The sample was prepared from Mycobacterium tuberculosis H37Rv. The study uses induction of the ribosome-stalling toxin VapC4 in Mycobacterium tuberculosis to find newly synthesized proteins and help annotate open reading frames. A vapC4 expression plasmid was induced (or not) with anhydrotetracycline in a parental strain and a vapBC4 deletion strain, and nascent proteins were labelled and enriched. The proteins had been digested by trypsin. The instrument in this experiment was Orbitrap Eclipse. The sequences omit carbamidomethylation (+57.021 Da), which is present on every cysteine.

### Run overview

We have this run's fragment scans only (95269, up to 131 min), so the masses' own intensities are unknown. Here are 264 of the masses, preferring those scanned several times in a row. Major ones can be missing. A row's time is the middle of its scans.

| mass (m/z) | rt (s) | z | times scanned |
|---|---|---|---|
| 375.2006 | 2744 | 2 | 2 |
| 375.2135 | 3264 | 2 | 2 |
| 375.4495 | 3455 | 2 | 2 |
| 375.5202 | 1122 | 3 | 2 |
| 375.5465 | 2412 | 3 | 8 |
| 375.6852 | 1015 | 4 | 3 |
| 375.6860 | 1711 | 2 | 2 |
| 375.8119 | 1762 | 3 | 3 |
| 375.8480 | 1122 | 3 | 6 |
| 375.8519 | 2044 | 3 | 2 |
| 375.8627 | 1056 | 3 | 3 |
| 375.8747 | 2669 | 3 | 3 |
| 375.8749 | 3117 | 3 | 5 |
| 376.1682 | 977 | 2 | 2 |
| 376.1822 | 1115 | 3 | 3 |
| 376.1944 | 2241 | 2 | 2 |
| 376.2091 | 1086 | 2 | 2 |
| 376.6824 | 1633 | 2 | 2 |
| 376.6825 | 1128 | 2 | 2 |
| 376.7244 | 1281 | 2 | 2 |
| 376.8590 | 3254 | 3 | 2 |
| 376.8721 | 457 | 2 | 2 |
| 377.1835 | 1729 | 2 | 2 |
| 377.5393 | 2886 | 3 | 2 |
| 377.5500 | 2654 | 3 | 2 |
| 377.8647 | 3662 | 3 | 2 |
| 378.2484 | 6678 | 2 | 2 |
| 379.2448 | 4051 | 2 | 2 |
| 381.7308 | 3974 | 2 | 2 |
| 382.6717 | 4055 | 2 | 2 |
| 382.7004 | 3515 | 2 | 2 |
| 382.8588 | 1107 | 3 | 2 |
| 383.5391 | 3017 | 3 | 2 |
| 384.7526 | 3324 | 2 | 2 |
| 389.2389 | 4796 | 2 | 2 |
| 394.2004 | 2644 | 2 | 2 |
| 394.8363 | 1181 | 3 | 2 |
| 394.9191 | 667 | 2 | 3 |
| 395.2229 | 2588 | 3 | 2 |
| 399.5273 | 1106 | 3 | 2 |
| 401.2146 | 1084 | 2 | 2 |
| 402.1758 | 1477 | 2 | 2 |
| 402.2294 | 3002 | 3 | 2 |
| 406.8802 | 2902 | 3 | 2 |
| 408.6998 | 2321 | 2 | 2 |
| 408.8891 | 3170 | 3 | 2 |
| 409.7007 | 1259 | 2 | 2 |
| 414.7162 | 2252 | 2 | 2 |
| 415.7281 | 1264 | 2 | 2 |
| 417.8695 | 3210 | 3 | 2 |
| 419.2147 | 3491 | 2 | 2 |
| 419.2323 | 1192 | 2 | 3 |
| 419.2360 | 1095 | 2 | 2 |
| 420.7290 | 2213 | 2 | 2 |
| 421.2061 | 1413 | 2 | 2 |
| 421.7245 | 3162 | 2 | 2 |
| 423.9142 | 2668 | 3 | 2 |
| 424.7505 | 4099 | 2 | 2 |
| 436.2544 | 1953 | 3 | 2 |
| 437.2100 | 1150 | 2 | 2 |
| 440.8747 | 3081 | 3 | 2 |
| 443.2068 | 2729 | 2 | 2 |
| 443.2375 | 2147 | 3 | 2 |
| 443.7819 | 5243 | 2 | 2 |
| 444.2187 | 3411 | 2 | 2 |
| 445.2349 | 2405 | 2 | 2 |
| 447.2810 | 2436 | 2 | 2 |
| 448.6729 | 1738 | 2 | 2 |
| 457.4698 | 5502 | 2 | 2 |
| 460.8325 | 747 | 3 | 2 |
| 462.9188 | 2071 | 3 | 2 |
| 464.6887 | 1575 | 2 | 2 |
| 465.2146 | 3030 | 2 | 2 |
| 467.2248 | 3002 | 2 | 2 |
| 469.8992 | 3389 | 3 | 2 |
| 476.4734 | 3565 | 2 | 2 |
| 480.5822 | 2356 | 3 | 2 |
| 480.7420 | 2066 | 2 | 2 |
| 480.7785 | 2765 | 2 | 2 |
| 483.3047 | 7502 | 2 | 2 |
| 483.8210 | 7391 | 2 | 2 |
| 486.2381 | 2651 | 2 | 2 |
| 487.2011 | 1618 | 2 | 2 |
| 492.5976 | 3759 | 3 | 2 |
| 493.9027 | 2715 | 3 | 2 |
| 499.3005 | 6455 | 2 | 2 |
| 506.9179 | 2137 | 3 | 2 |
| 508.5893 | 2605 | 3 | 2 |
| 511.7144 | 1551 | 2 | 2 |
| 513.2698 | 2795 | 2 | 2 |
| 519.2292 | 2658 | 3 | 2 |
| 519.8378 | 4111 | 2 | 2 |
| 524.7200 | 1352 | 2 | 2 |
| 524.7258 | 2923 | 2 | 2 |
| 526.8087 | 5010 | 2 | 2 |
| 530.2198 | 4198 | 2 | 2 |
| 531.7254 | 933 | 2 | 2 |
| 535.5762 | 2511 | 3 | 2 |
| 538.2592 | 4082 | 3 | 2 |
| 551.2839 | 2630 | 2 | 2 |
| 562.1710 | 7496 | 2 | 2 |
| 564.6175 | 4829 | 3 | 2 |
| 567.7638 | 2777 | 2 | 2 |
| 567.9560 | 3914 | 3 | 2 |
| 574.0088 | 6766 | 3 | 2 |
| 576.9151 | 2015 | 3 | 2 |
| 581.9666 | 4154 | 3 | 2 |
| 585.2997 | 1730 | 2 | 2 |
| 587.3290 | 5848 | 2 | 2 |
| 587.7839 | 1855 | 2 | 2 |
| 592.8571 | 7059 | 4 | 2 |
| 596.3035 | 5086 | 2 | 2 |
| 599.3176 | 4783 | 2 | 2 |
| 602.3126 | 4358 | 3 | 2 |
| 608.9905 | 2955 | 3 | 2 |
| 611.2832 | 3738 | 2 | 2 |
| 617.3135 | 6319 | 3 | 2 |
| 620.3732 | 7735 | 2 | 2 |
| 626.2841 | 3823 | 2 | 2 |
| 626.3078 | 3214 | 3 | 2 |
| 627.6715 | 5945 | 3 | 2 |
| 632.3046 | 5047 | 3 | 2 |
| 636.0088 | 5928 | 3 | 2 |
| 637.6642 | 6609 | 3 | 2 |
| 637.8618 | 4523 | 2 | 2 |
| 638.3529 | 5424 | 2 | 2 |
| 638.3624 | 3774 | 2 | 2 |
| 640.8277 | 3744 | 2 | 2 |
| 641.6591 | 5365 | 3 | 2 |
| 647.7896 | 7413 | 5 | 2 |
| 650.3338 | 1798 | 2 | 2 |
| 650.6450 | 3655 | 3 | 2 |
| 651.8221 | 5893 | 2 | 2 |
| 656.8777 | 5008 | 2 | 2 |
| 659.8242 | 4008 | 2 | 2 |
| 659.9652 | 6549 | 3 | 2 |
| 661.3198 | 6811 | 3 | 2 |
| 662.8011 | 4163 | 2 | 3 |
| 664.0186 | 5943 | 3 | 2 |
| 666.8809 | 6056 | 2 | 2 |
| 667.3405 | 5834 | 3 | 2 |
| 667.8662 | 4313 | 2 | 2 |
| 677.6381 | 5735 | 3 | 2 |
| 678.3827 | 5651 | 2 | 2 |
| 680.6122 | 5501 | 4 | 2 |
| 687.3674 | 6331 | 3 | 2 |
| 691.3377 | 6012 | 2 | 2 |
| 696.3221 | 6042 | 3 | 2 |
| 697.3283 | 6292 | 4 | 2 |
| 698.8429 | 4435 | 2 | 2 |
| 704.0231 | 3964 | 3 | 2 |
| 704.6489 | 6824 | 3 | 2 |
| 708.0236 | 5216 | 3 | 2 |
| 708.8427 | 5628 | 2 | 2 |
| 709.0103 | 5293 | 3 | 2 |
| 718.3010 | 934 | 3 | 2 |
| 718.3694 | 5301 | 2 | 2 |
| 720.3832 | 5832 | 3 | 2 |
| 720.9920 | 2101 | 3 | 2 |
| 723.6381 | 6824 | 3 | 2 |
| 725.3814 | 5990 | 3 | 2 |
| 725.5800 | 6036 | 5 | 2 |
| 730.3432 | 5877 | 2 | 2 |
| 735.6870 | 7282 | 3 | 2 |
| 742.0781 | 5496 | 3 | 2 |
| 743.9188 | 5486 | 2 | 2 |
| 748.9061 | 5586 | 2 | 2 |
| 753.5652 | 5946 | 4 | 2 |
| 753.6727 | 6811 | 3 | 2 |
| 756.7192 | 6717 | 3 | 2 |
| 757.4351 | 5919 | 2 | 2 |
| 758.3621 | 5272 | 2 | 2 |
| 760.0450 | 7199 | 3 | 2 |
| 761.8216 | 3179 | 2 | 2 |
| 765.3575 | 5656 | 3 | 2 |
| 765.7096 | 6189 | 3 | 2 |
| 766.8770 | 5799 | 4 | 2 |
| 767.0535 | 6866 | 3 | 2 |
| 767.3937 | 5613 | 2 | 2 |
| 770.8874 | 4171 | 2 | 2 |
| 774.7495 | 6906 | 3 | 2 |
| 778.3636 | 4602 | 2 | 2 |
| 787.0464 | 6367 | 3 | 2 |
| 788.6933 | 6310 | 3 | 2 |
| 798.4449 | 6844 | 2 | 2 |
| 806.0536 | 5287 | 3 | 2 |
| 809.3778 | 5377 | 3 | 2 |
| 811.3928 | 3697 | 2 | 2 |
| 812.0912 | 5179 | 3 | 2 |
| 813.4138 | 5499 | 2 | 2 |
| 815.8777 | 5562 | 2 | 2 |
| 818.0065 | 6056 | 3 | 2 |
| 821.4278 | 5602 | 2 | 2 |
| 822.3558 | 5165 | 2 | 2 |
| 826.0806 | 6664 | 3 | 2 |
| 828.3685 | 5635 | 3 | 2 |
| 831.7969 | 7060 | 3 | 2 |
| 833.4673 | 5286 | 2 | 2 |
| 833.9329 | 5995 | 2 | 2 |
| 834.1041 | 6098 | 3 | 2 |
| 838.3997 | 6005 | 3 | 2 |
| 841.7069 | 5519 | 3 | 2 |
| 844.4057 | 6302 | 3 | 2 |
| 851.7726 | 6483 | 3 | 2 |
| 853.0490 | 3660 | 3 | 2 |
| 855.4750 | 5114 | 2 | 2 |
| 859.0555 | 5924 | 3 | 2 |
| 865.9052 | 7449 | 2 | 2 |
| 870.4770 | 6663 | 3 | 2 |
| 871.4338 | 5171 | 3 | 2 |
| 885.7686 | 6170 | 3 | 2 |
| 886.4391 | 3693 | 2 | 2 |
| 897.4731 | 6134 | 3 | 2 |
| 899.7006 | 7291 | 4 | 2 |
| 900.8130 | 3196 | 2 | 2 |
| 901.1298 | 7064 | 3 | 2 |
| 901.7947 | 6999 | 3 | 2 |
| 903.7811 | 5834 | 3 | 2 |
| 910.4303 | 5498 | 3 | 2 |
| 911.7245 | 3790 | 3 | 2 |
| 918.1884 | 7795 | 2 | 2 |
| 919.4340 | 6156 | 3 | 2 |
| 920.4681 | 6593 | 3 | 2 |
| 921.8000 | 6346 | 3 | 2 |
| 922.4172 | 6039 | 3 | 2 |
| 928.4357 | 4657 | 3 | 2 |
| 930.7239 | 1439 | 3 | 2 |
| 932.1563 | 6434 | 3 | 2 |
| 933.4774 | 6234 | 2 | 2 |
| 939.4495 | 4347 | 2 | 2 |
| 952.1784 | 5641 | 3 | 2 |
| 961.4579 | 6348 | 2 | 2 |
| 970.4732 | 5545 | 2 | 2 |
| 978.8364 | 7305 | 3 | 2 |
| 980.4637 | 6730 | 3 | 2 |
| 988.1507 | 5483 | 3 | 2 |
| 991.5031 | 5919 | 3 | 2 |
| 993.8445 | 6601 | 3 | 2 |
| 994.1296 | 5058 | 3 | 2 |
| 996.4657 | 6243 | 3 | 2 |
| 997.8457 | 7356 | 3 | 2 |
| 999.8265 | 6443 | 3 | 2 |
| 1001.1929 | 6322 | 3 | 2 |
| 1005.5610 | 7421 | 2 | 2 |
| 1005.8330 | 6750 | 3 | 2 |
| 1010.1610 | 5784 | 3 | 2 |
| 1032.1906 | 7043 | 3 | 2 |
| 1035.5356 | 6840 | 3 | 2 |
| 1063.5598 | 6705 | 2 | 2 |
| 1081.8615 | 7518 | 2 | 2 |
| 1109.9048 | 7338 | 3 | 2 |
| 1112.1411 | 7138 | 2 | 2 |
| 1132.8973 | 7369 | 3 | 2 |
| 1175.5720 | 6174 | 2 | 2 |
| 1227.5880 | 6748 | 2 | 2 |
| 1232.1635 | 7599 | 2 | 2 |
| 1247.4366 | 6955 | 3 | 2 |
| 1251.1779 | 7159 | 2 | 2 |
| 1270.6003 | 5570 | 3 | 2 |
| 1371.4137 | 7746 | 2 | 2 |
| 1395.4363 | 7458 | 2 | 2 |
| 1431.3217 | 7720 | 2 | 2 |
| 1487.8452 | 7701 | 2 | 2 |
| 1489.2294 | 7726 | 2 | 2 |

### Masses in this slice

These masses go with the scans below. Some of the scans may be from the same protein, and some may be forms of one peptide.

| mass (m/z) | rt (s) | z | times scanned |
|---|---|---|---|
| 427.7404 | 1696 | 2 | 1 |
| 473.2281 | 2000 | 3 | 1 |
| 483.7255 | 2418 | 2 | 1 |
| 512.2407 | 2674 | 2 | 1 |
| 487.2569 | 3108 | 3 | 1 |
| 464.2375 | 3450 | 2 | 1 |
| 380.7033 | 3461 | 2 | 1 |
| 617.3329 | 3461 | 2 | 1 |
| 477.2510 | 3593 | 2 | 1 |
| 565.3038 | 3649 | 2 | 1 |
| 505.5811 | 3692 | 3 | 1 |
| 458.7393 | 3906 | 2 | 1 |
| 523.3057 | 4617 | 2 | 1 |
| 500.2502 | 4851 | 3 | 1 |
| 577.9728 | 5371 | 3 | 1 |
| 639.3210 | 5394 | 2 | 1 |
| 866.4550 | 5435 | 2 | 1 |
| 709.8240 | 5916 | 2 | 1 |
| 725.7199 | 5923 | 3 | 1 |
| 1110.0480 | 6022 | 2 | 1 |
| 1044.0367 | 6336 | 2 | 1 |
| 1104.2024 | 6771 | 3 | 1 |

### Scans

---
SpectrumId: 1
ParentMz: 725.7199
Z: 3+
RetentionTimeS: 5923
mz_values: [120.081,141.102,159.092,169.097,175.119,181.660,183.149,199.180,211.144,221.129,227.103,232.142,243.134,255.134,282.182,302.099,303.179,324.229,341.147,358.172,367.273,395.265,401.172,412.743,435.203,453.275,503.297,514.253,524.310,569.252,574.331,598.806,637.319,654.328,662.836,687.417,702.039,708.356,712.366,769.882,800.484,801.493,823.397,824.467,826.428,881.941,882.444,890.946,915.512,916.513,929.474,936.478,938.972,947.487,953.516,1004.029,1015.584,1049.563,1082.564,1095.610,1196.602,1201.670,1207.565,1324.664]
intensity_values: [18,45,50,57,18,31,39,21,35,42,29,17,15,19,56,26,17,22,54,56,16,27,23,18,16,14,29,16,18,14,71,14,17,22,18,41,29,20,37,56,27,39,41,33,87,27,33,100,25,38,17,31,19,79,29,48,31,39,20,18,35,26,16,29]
Fragment annotation:
175.119 y1
232.142 y2
303.179 y3
503.297 y5
574.331 y6
687.417 y7
824.467 y8
412.743 y8^2
953.516 y9
1082.564 y10
1196.602 y11
598.806 y11^2
1324.664 y12
662.836 y12^2
712.366 y13^2
769.882 y14^2
826.428 y15^2
890.946 y16^2
947.487 y17^2
1004.029 y18^2
702.039 y19^3
169.097 b2
282.182 b3
395.265 b4
524.310 b5
936.478 y9-NH3
654.328 y12-NH3^2
881.941 y16-H2O^2
882.444 y16-NH3^2
938.972 y17-NH3^2
141.102 a2
367.273 a4
183.149 PL-CO internal
211.144 PL internal
243.134 LE internal
324.229 PLL internal
453.275 PLLE internal
Candidates:
  APLLELDVQNEEHLASLAGR	almost certain

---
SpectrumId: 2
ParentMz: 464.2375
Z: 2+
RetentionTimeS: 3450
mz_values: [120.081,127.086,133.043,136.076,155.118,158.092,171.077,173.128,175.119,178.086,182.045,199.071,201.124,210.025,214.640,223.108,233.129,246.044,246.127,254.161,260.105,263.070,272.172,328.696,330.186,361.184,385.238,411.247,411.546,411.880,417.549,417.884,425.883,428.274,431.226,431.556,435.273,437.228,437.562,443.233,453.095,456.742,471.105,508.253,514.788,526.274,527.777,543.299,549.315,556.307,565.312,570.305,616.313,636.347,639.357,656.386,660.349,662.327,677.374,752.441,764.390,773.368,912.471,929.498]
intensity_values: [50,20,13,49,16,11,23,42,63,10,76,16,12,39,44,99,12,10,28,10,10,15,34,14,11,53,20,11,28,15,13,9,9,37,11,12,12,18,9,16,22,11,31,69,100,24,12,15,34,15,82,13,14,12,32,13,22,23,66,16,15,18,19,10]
Fragment annotation:
175.119 y1
435.273 y3
549.315 y4
677.374 y5
158.092 y1-NH3
660.349 y5-NH3
223.108 a2
120.081 immonium F
136.076 immonium Y
Candidates:
  SYQNFIR	more likely than not
Apparently also in the isolation window: DM[Oxidation]TVCILDRPR, charge 3, m/z 464.56; its peaks: b2 263.070, y2 272.172, y3 428.274, y4 543.299, y5 656.386, y7 929.498

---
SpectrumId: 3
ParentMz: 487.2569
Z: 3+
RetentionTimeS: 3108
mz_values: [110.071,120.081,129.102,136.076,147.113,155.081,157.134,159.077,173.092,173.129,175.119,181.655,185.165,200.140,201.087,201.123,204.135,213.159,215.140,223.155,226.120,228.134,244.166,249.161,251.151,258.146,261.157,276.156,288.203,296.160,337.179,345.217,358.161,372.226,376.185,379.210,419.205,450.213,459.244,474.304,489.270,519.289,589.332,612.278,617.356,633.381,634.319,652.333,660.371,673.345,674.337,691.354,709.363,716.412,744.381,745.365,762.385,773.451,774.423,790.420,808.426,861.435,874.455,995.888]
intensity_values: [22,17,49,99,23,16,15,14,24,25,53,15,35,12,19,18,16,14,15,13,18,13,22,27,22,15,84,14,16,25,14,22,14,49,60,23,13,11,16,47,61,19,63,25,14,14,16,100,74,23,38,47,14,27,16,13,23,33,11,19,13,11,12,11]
Fragment annotation:
147.113 y1
204.135 y2
261.157 y3
376.185 y4
489.270 y5
652.333 y6
379.210 b3
709.363 b7
808.426 b8
129.102 y1-H2O
634.319 y6-H2O
419.205 b4-NH3
691.354 b7-H2O
790.420 b8-H2O
110.071 immonium H
136.076 immonium Y
Candidates:
  QIHGTATVYLDGGK	almost certain
Apparently also in the isolation window: EALADTVVR, charge 2, m/z 487.27; its peaks: y1 175.119, b2 201.087, y4 474.304, y5 589.332, y6 660.371, y7 773.451

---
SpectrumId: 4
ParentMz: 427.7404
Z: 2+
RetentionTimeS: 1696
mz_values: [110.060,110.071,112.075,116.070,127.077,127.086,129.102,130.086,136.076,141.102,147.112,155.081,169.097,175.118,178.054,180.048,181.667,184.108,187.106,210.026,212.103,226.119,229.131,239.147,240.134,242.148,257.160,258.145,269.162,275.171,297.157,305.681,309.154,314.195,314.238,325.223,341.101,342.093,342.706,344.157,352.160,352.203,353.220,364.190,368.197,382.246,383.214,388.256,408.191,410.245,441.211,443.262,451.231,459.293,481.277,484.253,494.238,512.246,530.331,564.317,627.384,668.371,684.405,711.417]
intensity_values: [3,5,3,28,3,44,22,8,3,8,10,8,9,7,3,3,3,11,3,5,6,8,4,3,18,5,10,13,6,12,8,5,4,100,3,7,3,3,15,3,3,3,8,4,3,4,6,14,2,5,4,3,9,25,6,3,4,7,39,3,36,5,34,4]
Fragment annotation:
116.070 y1
187.106 y2
325.223 b3
668.371 b8
169.097 y2-H2O
226.119 y3-H2O
441.211 y6-H2O
512.246 y7-H2O
Candidates:
  KVPAGASGAP	highly likely

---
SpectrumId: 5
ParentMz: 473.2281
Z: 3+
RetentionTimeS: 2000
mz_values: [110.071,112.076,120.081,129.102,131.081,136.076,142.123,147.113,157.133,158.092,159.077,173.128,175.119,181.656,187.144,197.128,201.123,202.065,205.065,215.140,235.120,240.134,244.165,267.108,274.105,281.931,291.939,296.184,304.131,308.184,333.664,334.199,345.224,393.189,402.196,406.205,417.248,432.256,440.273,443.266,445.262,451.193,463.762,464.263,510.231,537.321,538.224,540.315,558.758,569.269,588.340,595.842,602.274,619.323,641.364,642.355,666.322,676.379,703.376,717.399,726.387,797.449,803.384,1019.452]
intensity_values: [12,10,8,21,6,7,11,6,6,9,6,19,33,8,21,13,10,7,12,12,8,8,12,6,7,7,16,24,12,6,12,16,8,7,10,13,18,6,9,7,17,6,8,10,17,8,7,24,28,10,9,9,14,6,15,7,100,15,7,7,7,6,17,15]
Fragment annotation:
175.119 y1
406.205 y4
569.269 y5
666.322 y6
333.664 y6^2
803.384 y7
402.196 y7^2
1019.452 y9
510.231 y9^2
558.758 y10^2
602.274 y11^2
215.140 b2
158.092 y1-NH3
393.189 y7-H2O^2
197.128 b2-H2O
187.144 a2
235.120 HP internal
267.108 EH internal
451.193 PSEH internal
110.071 immonium H
136.076 immonium Y
Candidates:
  LTSPSEHPYGSSR	almost certain

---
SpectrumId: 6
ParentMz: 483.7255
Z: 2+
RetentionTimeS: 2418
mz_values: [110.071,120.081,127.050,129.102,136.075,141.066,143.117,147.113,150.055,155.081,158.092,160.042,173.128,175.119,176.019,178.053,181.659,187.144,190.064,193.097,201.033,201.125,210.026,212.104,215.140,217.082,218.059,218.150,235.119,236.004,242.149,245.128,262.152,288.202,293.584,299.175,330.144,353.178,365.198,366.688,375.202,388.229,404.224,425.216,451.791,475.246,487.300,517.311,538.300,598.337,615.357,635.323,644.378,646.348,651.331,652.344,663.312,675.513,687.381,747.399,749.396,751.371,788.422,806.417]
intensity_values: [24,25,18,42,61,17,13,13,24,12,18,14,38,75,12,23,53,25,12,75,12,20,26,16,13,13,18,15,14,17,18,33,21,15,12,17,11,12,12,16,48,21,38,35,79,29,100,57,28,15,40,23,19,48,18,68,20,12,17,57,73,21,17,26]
Fragment annotation:
175.119 y1
262.152 y2
425.216 y3
538.300 y4
652.344 y5
749.396 y6
375.202 y6^2
806.417 y7
218.059 b2
158.092 y1-NH3
245.128 y2-NH3
635.323 y5-NH3
366.688 y6-NH3^2
190.064 a2
136.075 immonium Y
Candidates:
  CGPNLYSR	almost certain

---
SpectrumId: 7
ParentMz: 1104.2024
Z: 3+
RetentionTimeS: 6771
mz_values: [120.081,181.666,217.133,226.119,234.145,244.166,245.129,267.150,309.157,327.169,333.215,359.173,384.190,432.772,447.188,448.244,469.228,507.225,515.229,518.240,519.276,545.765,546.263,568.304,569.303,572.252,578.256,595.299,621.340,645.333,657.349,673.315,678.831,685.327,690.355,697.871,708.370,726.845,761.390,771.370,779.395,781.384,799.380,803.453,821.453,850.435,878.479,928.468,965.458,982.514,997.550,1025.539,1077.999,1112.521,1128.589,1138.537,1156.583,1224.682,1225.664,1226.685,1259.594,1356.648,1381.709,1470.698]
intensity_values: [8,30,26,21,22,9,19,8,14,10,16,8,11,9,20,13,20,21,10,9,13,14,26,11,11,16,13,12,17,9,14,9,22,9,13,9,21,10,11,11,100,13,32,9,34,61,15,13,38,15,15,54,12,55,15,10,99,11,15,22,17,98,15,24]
Fragment annotation:
234.145 y2
333.215 y3
448.244 y4
519.276 y5
779.395 y7
850.435 y8
965.458 y9
1112.521 y10
1259.594 y11
1356.648 y12
678.831 y12^2
1470.698 y13
1077.999 y20^2
621.340 b6
708.370 b7
821.453 b8
878.479 b9
1025.539 b10
1156.583 b11
1381.709 b13
761.390 y7-H2O
726.845 y13-H2O^2
690.355 b7-H2O
803.453 b8-H2O
997.550 a10
1128.589 a11
217.133 PF-CO internal
226.119 PQ internal
245.129 PF internal
309.157 PQT-H2O internal
327.169 PQT internal
359.173 NPF internal
384.190 PQTG internal
447.188 DAPY internal
507.225 PFFD internal
515.229 PQTGM internal
572.252 PQTGMG internal
120.081 immonium F
Candidates:
  LDGVVHSIGFMPQTGMGINPFFDAPYADVSK	almost certain

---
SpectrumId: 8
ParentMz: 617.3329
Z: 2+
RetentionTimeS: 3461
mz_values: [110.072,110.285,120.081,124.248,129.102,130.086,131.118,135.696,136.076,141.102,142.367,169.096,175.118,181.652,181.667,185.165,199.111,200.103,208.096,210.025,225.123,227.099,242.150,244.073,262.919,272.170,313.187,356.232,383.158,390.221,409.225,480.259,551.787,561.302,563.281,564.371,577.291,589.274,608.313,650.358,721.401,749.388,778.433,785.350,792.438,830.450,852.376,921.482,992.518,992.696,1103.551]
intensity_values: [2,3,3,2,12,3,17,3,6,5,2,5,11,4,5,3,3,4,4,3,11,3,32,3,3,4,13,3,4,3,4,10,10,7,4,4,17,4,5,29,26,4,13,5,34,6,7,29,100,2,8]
Fragment annotation:
175.118 y1
409.225 y3
480.259 y4
650.358 y6
721.401 y7
792.438 y8
921.482 y9
992.518 y10
242.150 b2
313.187 b3
1103.551 y11-NH3
551.787 y11-H2O^2
225.123 b2-NH3
200.103 QA internal
136.076 immonium Y
Candidates:
  LQAEAAGIAYAR	almost certain

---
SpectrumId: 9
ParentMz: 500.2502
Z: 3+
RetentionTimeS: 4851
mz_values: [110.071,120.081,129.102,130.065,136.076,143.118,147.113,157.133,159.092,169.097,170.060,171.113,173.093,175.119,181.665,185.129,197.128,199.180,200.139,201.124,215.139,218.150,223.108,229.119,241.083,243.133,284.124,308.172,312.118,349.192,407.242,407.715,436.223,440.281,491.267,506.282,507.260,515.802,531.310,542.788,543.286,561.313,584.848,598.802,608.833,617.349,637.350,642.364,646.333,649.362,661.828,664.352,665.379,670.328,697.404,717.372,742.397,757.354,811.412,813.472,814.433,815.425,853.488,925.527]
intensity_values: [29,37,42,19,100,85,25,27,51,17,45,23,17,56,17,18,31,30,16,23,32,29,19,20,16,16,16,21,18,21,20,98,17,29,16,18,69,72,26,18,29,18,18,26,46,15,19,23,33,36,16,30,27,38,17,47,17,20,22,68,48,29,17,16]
Fragment annotation:
147.113 y1
218.150 y2
349.192 y3
436.223 y4
507.260 y5
670.328 y6
757.354 y7
171.113 b2
308.172 b3
742.397 b7
129.102 y1-H2O
200.139 y2-H2O
201.124 y2-NH3
561.313 b6-H2O
811.412 b8-H2O
143.118 a2
110.071 immonium H
136.076 immonium Y
Candidates:
  GIHISAYSYASMAK	almost certain

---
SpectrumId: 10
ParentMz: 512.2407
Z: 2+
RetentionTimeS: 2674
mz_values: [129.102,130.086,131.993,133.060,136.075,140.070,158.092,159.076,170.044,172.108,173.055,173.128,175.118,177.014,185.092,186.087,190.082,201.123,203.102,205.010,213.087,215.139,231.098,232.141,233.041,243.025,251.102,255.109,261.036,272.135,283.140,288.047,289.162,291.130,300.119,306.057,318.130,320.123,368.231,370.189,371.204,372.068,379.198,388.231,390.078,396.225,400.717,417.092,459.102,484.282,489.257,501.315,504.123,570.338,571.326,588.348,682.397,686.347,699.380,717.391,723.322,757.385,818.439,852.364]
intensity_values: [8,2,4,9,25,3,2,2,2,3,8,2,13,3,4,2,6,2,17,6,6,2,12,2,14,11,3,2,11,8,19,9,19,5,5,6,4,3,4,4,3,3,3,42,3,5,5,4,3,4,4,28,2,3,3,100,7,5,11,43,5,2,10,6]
Fragment annotation: none made
Candidates: no peptide assigned

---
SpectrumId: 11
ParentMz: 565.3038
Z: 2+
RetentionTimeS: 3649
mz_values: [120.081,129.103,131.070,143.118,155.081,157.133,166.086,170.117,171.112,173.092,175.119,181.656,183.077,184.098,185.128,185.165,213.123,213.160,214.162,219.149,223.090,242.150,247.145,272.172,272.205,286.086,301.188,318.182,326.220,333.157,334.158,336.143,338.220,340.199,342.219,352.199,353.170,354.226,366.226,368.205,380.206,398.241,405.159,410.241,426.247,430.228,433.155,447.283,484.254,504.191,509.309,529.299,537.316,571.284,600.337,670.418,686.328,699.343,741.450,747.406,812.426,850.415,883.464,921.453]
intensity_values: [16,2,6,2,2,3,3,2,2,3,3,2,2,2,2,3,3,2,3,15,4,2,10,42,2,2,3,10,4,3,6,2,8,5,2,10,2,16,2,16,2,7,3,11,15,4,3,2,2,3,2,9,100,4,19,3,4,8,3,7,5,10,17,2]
Fragment annotation:
175.119 y1
272.172 y2
484.254 y4
571.284 y5
699.343 y6
812.426 y7
883.464 y8
247.145 b2
318.182 b3
219.149 a2
120.081 immonium F
Candidates:
  FVALQSPDPR	almost certain

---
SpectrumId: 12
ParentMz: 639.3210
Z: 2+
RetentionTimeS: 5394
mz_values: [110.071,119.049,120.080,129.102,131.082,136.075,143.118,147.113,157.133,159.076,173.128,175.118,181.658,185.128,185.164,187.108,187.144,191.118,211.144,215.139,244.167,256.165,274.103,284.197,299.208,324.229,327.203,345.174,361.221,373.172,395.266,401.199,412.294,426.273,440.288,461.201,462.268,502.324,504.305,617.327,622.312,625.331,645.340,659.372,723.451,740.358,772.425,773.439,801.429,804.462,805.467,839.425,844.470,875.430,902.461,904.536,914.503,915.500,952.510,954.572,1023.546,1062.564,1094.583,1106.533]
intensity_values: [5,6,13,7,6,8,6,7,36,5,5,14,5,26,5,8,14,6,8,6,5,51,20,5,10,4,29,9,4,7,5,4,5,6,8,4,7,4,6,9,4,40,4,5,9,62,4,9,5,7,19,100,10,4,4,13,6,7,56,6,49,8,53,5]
Fragment annotation: none made
Candidates: unknown
Part of the spectrum fits: ALAALVDYTVSR, charge 2, m/z 639.86; its peaks: y1 175.118, b2 185.128, b3 256.165, b4 327.203, y3 361.221, b5 440.288, y4 462.268, y5 625.331, y6 740.358, y7 839.425, y8 952.510, y9 1023.546, y10 1094.583

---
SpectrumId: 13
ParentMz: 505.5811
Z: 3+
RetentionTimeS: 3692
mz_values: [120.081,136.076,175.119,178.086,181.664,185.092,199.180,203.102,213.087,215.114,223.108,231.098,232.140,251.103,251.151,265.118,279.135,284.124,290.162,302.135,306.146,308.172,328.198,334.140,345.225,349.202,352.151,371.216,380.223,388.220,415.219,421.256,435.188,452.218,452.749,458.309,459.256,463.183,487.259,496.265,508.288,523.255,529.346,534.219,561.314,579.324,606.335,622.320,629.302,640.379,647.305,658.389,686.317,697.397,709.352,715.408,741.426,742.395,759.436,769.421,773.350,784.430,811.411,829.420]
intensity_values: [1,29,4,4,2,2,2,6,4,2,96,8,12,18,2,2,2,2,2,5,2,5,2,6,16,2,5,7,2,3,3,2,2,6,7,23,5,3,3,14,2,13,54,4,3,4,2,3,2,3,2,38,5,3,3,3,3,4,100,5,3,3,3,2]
Relative to scan 9, this peptide measures about 15.99 Da heavier. Shared peaks include that scan's b3 and b7. Shifted by that mass: scan 9's y4 to 452.218, y5 to 523.255, y6 to 686.317, y7 to 773.350.
Fragment annotation:
452.218 y4
523.255 y5
686.317 y6
773.350 y7
308.172 b3
421.256 b4
508.288 b5
579.324 b6
742.395 b7
829.420 b8
388.220 y4-CH4SO
435.188 y4-NH3
459.256 y5-CH4SO
622.320 y6-CH4SO
709.352 y7-CH4SO
561.314 b6-H2O
811.411 b8-H2O
136.076 immonium Y
Candidates:
  GIHISAYSYASM[Oxidation]AK	almost certain
Apparently also in the isolation window: SYTEALIGR, charge 2, m/z 505.27; its peaks: y1 175.119, y2 232.140, b2 251.103, y3 345.225, b3 352.151, y4 458.309, y5 529.346, y6 658.389, y7 759.436

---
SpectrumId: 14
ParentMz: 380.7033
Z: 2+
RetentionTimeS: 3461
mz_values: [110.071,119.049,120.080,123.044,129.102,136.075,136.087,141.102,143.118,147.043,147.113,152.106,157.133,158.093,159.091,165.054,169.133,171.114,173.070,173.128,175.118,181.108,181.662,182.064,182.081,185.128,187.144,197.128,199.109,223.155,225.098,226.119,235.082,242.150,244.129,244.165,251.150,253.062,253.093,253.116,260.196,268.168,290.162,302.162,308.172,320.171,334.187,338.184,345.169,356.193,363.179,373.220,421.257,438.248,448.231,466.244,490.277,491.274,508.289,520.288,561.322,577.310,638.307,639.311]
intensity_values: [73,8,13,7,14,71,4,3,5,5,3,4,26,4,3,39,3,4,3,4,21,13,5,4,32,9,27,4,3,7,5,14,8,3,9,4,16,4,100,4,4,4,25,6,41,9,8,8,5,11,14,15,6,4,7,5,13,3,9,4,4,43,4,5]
Relative to scan 13, this peptide measures about 754.33 Da lighter. The peaks in common include that scan's b3, b4 and b5.
Fragment annotation:
182.081 y1
253.116 y2
171.114 b2
308.172 b3
421.257 b4
508.289 b5
290.162 b6^2
490.277 b5-H2O
561.322 b6-H2O
143.118 a2
320.171 HIS-H2O internal
338.184 HIS internal
110.071 immonium H
136.075 immonium Y
Candidates:
  GIHISAY	highly likely

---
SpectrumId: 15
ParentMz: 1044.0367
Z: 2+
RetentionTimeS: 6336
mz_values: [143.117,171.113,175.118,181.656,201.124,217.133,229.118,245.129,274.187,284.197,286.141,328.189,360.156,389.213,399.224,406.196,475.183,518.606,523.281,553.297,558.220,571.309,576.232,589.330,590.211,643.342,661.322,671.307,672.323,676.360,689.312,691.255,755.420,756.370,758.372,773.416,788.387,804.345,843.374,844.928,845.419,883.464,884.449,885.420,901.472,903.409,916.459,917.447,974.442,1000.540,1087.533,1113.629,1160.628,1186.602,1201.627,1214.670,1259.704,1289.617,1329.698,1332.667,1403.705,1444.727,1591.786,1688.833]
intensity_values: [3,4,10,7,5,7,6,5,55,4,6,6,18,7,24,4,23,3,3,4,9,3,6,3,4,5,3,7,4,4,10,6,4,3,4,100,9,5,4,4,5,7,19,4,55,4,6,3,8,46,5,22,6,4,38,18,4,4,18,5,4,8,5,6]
Fragment annotation:
175.118 y1
274.187 y2
389.213 y3
589.330 y5
676.360 y6
773.416 y7
901.472 y8
1000.540 y9
1113.629 y10
1214.670 y11
1329.698 y12
1444.727 y13
1591.786 y14
1688.833 y15
844.928 y15^2
171.113 b2
284.197 b3
399.224 b4
643.342 b6
758.372 b7
974.442 b9
1087.533 b10
1186.602 b11
883.464 y8-H2O
884.449 y8-NH3
143.117 a2
201.124 SI internal
217.133 PF-CO internal
229.118 ID internal
245.129 PF internal
286.141 GID internal
328.189 IDV internal
360.156 DPF internal
475.183 DPFD internal
576.232 PFDDT internal
689.312 PFDDTL internal
Candidates:
  LGIDPFDDTLVQPSSIDVR	almost certain

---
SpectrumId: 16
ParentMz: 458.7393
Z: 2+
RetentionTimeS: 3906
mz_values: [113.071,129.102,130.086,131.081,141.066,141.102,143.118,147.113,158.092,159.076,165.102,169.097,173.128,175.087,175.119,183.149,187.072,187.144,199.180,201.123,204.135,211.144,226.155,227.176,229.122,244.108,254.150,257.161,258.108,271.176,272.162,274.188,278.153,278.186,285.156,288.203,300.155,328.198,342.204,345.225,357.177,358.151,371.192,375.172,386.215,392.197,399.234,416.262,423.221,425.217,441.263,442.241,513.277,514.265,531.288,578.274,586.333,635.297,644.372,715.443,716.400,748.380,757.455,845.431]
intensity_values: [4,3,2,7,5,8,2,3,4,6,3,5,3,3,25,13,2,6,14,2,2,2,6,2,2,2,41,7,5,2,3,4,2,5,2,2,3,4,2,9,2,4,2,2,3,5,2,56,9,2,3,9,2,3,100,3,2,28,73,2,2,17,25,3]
Fragment annotation:
147.113 y1
278.153 y2
392.197 y3
578.274 y4
635.297 y5
748.380 y6
845.431 y7
423.221 y7^2
169.097 b2
129.102 y1-H2O
130.086 y1-NH3
375.172 y3-NH3
141.102 a2
Candidates:
  APIGWNMK	almost certain
Apparently also in the isolation window: GTLLDAAVR, charge 2, m/z 458.27; its peaks: b2 159.076, y1 175.119, b3 272.162, y2 274.188, y3 345.225, y4 416.262, y5 531.288, y6 644.372, y7 757.455

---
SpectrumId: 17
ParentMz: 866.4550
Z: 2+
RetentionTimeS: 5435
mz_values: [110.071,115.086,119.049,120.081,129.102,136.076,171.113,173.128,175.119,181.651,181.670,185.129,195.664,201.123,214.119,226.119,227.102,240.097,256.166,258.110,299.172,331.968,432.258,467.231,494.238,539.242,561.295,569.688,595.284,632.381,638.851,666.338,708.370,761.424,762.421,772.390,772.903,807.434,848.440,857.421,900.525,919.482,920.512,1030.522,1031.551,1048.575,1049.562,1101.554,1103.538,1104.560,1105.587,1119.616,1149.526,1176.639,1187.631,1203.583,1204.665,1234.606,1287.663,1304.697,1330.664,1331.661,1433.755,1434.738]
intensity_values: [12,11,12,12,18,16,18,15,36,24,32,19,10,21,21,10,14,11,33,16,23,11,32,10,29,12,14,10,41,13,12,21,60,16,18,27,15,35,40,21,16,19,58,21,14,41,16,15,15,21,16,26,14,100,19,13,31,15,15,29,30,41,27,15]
Fragment annotation:
175.119 y1
494.238 y4
595.284 y5
708.370 y6
807.434 y7
920.512 y8
1048.575 y9
1119.616 y10
1176.639 y11
1304.697 y12
1433.755 y13
171.113 b2
299.172 b3
1031.551 y9-NH3
1287.663 y12-NH3
772.390 y14-H2O^2
539.242 b5-NH3
240.097 QE-H2O internal
258.110 QE internal
120.081 immonium F
Candidates:
  VAQEQGAQLVLTGFDR	almost certain

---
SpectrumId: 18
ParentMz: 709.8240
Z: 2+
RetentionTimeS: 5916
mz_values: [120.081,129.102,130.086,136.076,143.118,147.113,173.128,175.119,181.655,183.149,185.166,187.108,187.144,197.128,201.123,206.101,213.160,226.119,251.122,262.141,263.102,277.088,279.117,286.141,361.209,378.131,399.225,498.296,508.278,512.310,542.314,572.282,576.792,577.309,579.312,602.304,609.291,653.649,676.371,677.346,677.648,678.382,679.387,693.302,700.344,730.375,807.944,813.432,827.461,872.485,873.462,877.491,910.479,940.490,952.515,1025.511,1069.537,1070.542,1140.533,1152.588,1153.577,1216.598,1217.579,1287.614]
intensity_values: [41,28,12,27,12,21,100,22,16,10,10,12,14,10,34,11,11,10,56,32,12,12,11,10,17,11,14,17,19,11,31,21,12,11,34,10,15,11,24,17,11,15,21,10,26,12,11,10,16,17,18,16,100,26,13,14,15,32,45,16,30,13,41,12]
Fragment annotation:
175.119 y1
572.282 y4
700.344 y5
813.432 y6
910.479 y7
1025.511 y8
1140.533 y9
1287.614 y10
279.117 b2
251.122 a2
378.131 FDD internal
120.081 immonium F
136.076 immonium Y
Candidates:
  MFDDPLQFYSR	almost certain
Apparently also in the isolation window: TVM[Oxidation]ENFVAFVDK, charge 2, m/z 708.35; its peaks: y1 147.113, b2 201.123, y2 262.141, y3 361.209, y4 508.278, y5 579.312, y6 678.382

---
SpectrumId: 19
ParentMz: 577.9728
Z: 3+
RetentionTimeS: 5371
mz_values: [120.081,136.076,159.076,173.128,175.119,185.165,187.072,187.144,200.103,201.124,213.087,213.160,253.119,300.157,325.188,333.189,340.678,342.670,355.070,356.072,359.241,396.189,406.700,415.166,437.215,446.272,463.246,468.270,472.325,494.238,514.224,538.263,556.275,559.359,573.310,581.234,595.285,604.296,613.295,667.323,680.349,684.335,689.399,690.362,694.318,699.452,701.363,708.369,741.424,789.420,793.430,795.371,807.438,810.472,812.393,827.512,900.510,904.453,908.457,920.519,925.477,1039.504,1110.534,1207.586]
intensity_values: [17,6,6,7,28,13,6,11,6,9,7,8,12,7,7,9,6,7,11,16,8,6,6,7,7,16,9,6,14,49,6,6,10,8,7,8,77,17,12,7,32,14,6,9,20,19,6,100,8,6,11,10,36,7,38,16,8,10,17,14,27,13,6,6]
Same neutral mass as scan 17, in a different charge state. Recurring here: scan 17's y1, y4, y5, y6, y7 and y8.
Fragment annotation:
175.119 y1
437.215 y3
494.238 y4
595.285 y5
708.369 y6
807.438 y7
920.519 y8
556.275 b5
613.295 b6
684.335 b7
812.393 b8
925.477 b9
690.362 y6-H2O
789.420 y7-H2O
538.263 b5-H2O
795.371 b8-NH3
908.457 b9-NH3
159.076 TG internal
185.165 LV-CO internal
200.103 AQ internal
213.160 LV internal
120.081 immonium F
Candidates:
  VAQEQGAQLVLTGFDR	almost certain
Apparently also in the isolation window: GEILNPAMDLPDVHGR, charge 3, m/z 578.63; its peaks: b2 187.072, b3 300.157, y4 468.270, y6 680.349, y7 793.430, y9 1039.504, y10 1110.534, y11 1207.586

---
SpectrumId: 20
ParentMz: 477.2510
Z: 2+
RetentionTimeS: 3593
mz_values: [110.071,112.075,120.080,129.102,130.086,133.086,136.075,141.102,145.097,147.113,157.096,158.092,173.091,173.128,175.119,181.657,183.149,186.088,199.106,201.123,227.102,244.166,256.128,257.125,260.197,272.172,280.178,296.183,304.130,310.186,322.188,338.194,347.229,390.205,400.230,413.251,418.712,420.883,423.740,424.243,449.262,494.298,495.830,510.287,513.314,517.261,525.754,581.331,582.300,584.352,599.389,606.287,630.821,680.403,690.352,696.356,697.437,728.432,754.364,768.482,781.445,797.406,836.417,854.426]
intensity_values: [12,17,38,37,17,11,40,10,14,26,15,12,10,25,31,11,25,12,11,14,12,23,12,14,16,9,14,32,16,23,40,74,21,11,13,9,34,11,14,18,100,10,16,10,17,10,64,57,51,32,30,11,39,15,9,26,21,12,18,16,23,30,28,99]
Fragment annotation:
147.113 y1
260.197 y2
347.229 y3
494.298 y4
581.331 y5
696.356 y6
797.406 y7
854.426 y8
157.096 b2
130.086 y1-NH3
390.205 y7-H2O^2
836.417 y8-H2O
418.712 y8-H2O^2
129.102 a2
120.080 immonium F
Candidates:
  VGTDSFSLK	almost certain

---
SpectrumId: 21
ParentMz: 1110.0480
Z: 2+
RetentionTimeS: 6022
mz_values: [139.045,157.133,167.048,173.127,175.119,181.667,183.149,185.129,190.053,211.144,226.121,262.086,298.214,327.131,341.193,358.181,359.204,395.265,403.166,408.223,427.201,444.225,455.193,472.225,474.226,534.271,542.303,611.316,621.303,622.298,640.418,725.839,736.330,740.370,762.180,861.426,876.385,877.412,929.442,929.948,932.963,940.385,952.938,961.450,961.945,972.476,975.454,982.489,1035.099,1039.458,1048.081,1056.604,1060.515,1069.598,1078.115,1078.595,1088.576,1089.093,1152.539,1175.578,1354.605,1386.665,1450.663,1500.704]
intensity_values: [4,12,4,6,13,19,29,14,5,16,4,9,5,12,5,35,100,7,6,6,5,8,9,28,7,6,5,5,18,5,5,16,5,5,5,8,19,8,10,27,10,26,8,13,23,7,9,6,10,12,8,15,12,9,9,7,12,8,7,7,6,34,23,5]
Fragment annotation:
175.119 y1
359.204 y3
474.226 y4
621.303 y5
736.330 y6
940.385 y8
1039.458 y9
1152.539 y10
1450.663 y14
725.839 y14^2
961.450 y18^2
185.129 b2
298.214 b3
395.265 b4
341.193 y3-H2O
876.385 y8-CH4SO
975.454 y9-CH4SO
1175.578 y11-CH4SO
1386.665 y14-CH4SO
1500.704 y15-CH4SO
929.442 y18-CH4SO^2
952.938 y18-NH3^2
157.133 a2
358.181 PIM[Oxidation] internal
472.225 PIM[Oxidation]N internal
961.945 y18^2 isotope
Candidates:
  ALLPIM[Oxidation]NPGGSIVGM[Oxidation]DFDPSR	almost certain

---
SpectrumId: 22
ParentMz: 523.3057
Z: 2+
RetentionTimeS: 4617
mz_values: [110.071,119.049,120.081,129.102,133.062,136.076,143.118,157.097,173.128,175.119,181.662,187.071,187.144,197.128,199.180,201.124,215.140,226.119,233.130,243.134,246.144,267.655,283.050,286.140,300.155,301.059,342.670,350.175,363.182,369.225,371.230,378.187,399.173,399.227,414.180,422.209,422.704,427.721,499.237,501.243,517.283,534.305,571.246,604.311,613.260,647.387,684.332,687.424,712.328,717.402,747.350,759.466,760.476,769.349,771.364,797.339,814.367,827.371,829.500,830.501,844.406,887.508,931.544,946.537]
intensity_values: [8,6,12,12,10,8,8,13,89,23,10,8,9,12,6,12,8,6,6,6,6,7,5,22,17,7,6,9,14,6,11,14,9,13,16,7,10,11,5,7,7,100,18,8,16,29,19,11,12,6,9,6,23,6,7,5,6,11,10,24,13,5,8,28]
Fragment annotation:
175.119 y1
534.305 y4
267.655 y4^2
647.387 y5
760.476 y6
946.537 y8
157.097 b2
286.140 b3
399.227 b4
517.283 y4-NH3
129.102 a2
371.230 a4
300.155 GEL internal
136.076 immonium Y
Candidates:
  VGELIPVYR	almost certain

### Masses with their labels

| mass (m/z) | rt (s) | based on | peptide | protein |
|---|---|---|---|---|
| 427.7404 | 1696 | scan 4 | KVPAGASGAP | eccB1 |
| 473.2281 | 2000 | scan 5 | LTSPSEHPYGSSR | dcd |
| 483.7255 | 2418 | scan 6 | CGPNLYSR | hemZ |
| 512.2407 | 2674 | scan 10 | unknown | - |
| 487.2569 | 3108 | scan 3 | QIHGTATVYLDGGK | eccB1 |
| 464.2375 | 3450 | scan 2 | SYQNFIR (uncertain) | dcd, if the peptide is right |
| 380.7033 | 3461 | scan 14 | GIHISAY | hemZ |
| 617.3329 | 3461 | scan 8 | LQAEAAGIAYAR | hemZ |
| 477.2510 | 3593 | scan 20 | VGTDSFSLK | Uncharacterized protein (O50466) |
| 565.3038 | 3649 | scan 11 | FVALQSPDPR | eccB1 |
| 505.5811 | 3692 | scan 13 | GIHISAYSYASM[Oxidation]AK | hemZ |
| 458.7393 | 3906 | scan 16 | APIGWNMK | hemZ |
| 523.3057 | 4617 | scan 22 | VGELIPVYR | Uncharacterized protein (O50466) |
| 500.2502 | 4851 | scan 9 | GIHISAYSYASMAK | hemZ |
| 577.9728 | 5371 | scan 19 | VAQEQGAQLVLTGFDR | hemZ |
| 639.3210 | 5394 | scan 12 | unknown | - |
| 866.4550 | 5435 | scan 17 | VAQEQGAQLVLTGFDR | hemZ |
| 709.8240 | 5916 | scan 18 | MFDDPLQFYSR | eccB1 |
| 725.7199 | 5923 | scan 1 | APLLELDVQNEEHLASLAGR | hemZ |
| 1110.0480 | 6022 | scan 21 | ALLPIM[Oxidation]NPGGSIVGM[Oxidation]DFDPSR | hemZ |
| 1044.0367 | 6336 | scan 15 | LGIDPFDDTLVQPSSIDVR | dcd |
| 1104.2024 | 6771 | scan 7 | LDGVVHSIGFMPQTGMGINPFFDAPYADVSK | hemZ |

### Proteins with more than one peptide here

- Scans 1, 6, 7, 8, 9, 13, 14, 16, 17, 19 and 21: 9 peptides of Coproporphyrin III ferrochelatase (hemZ, A0A655CPF7). These scans cover residues 28-43, 58-77, 88-153, 226-233, 448-455 and 532-543 of its 610 residues.
- Scans 3, 4, 11 and 18: 4 peptides of ESX-1 secretion system ATPase EccB1 (eccB1, P9WNR7). These scans cover residues 32-42, 380-403 and 471-480 of its 480 residues.
- Scans 5 and 15: 2 peptides of dCTP deaminase, dUMP-forming (dcd, P9WP17). These scans cover residues 17-35 and 154-166 of its 190 residues. Scan 2 may belong here too.
- Scans 20 and 22: 2 peptides of Uncharacterized protein (Rv1251c, O50466). These scans cover residues 178-186 and 427-435 of its 1139 residues.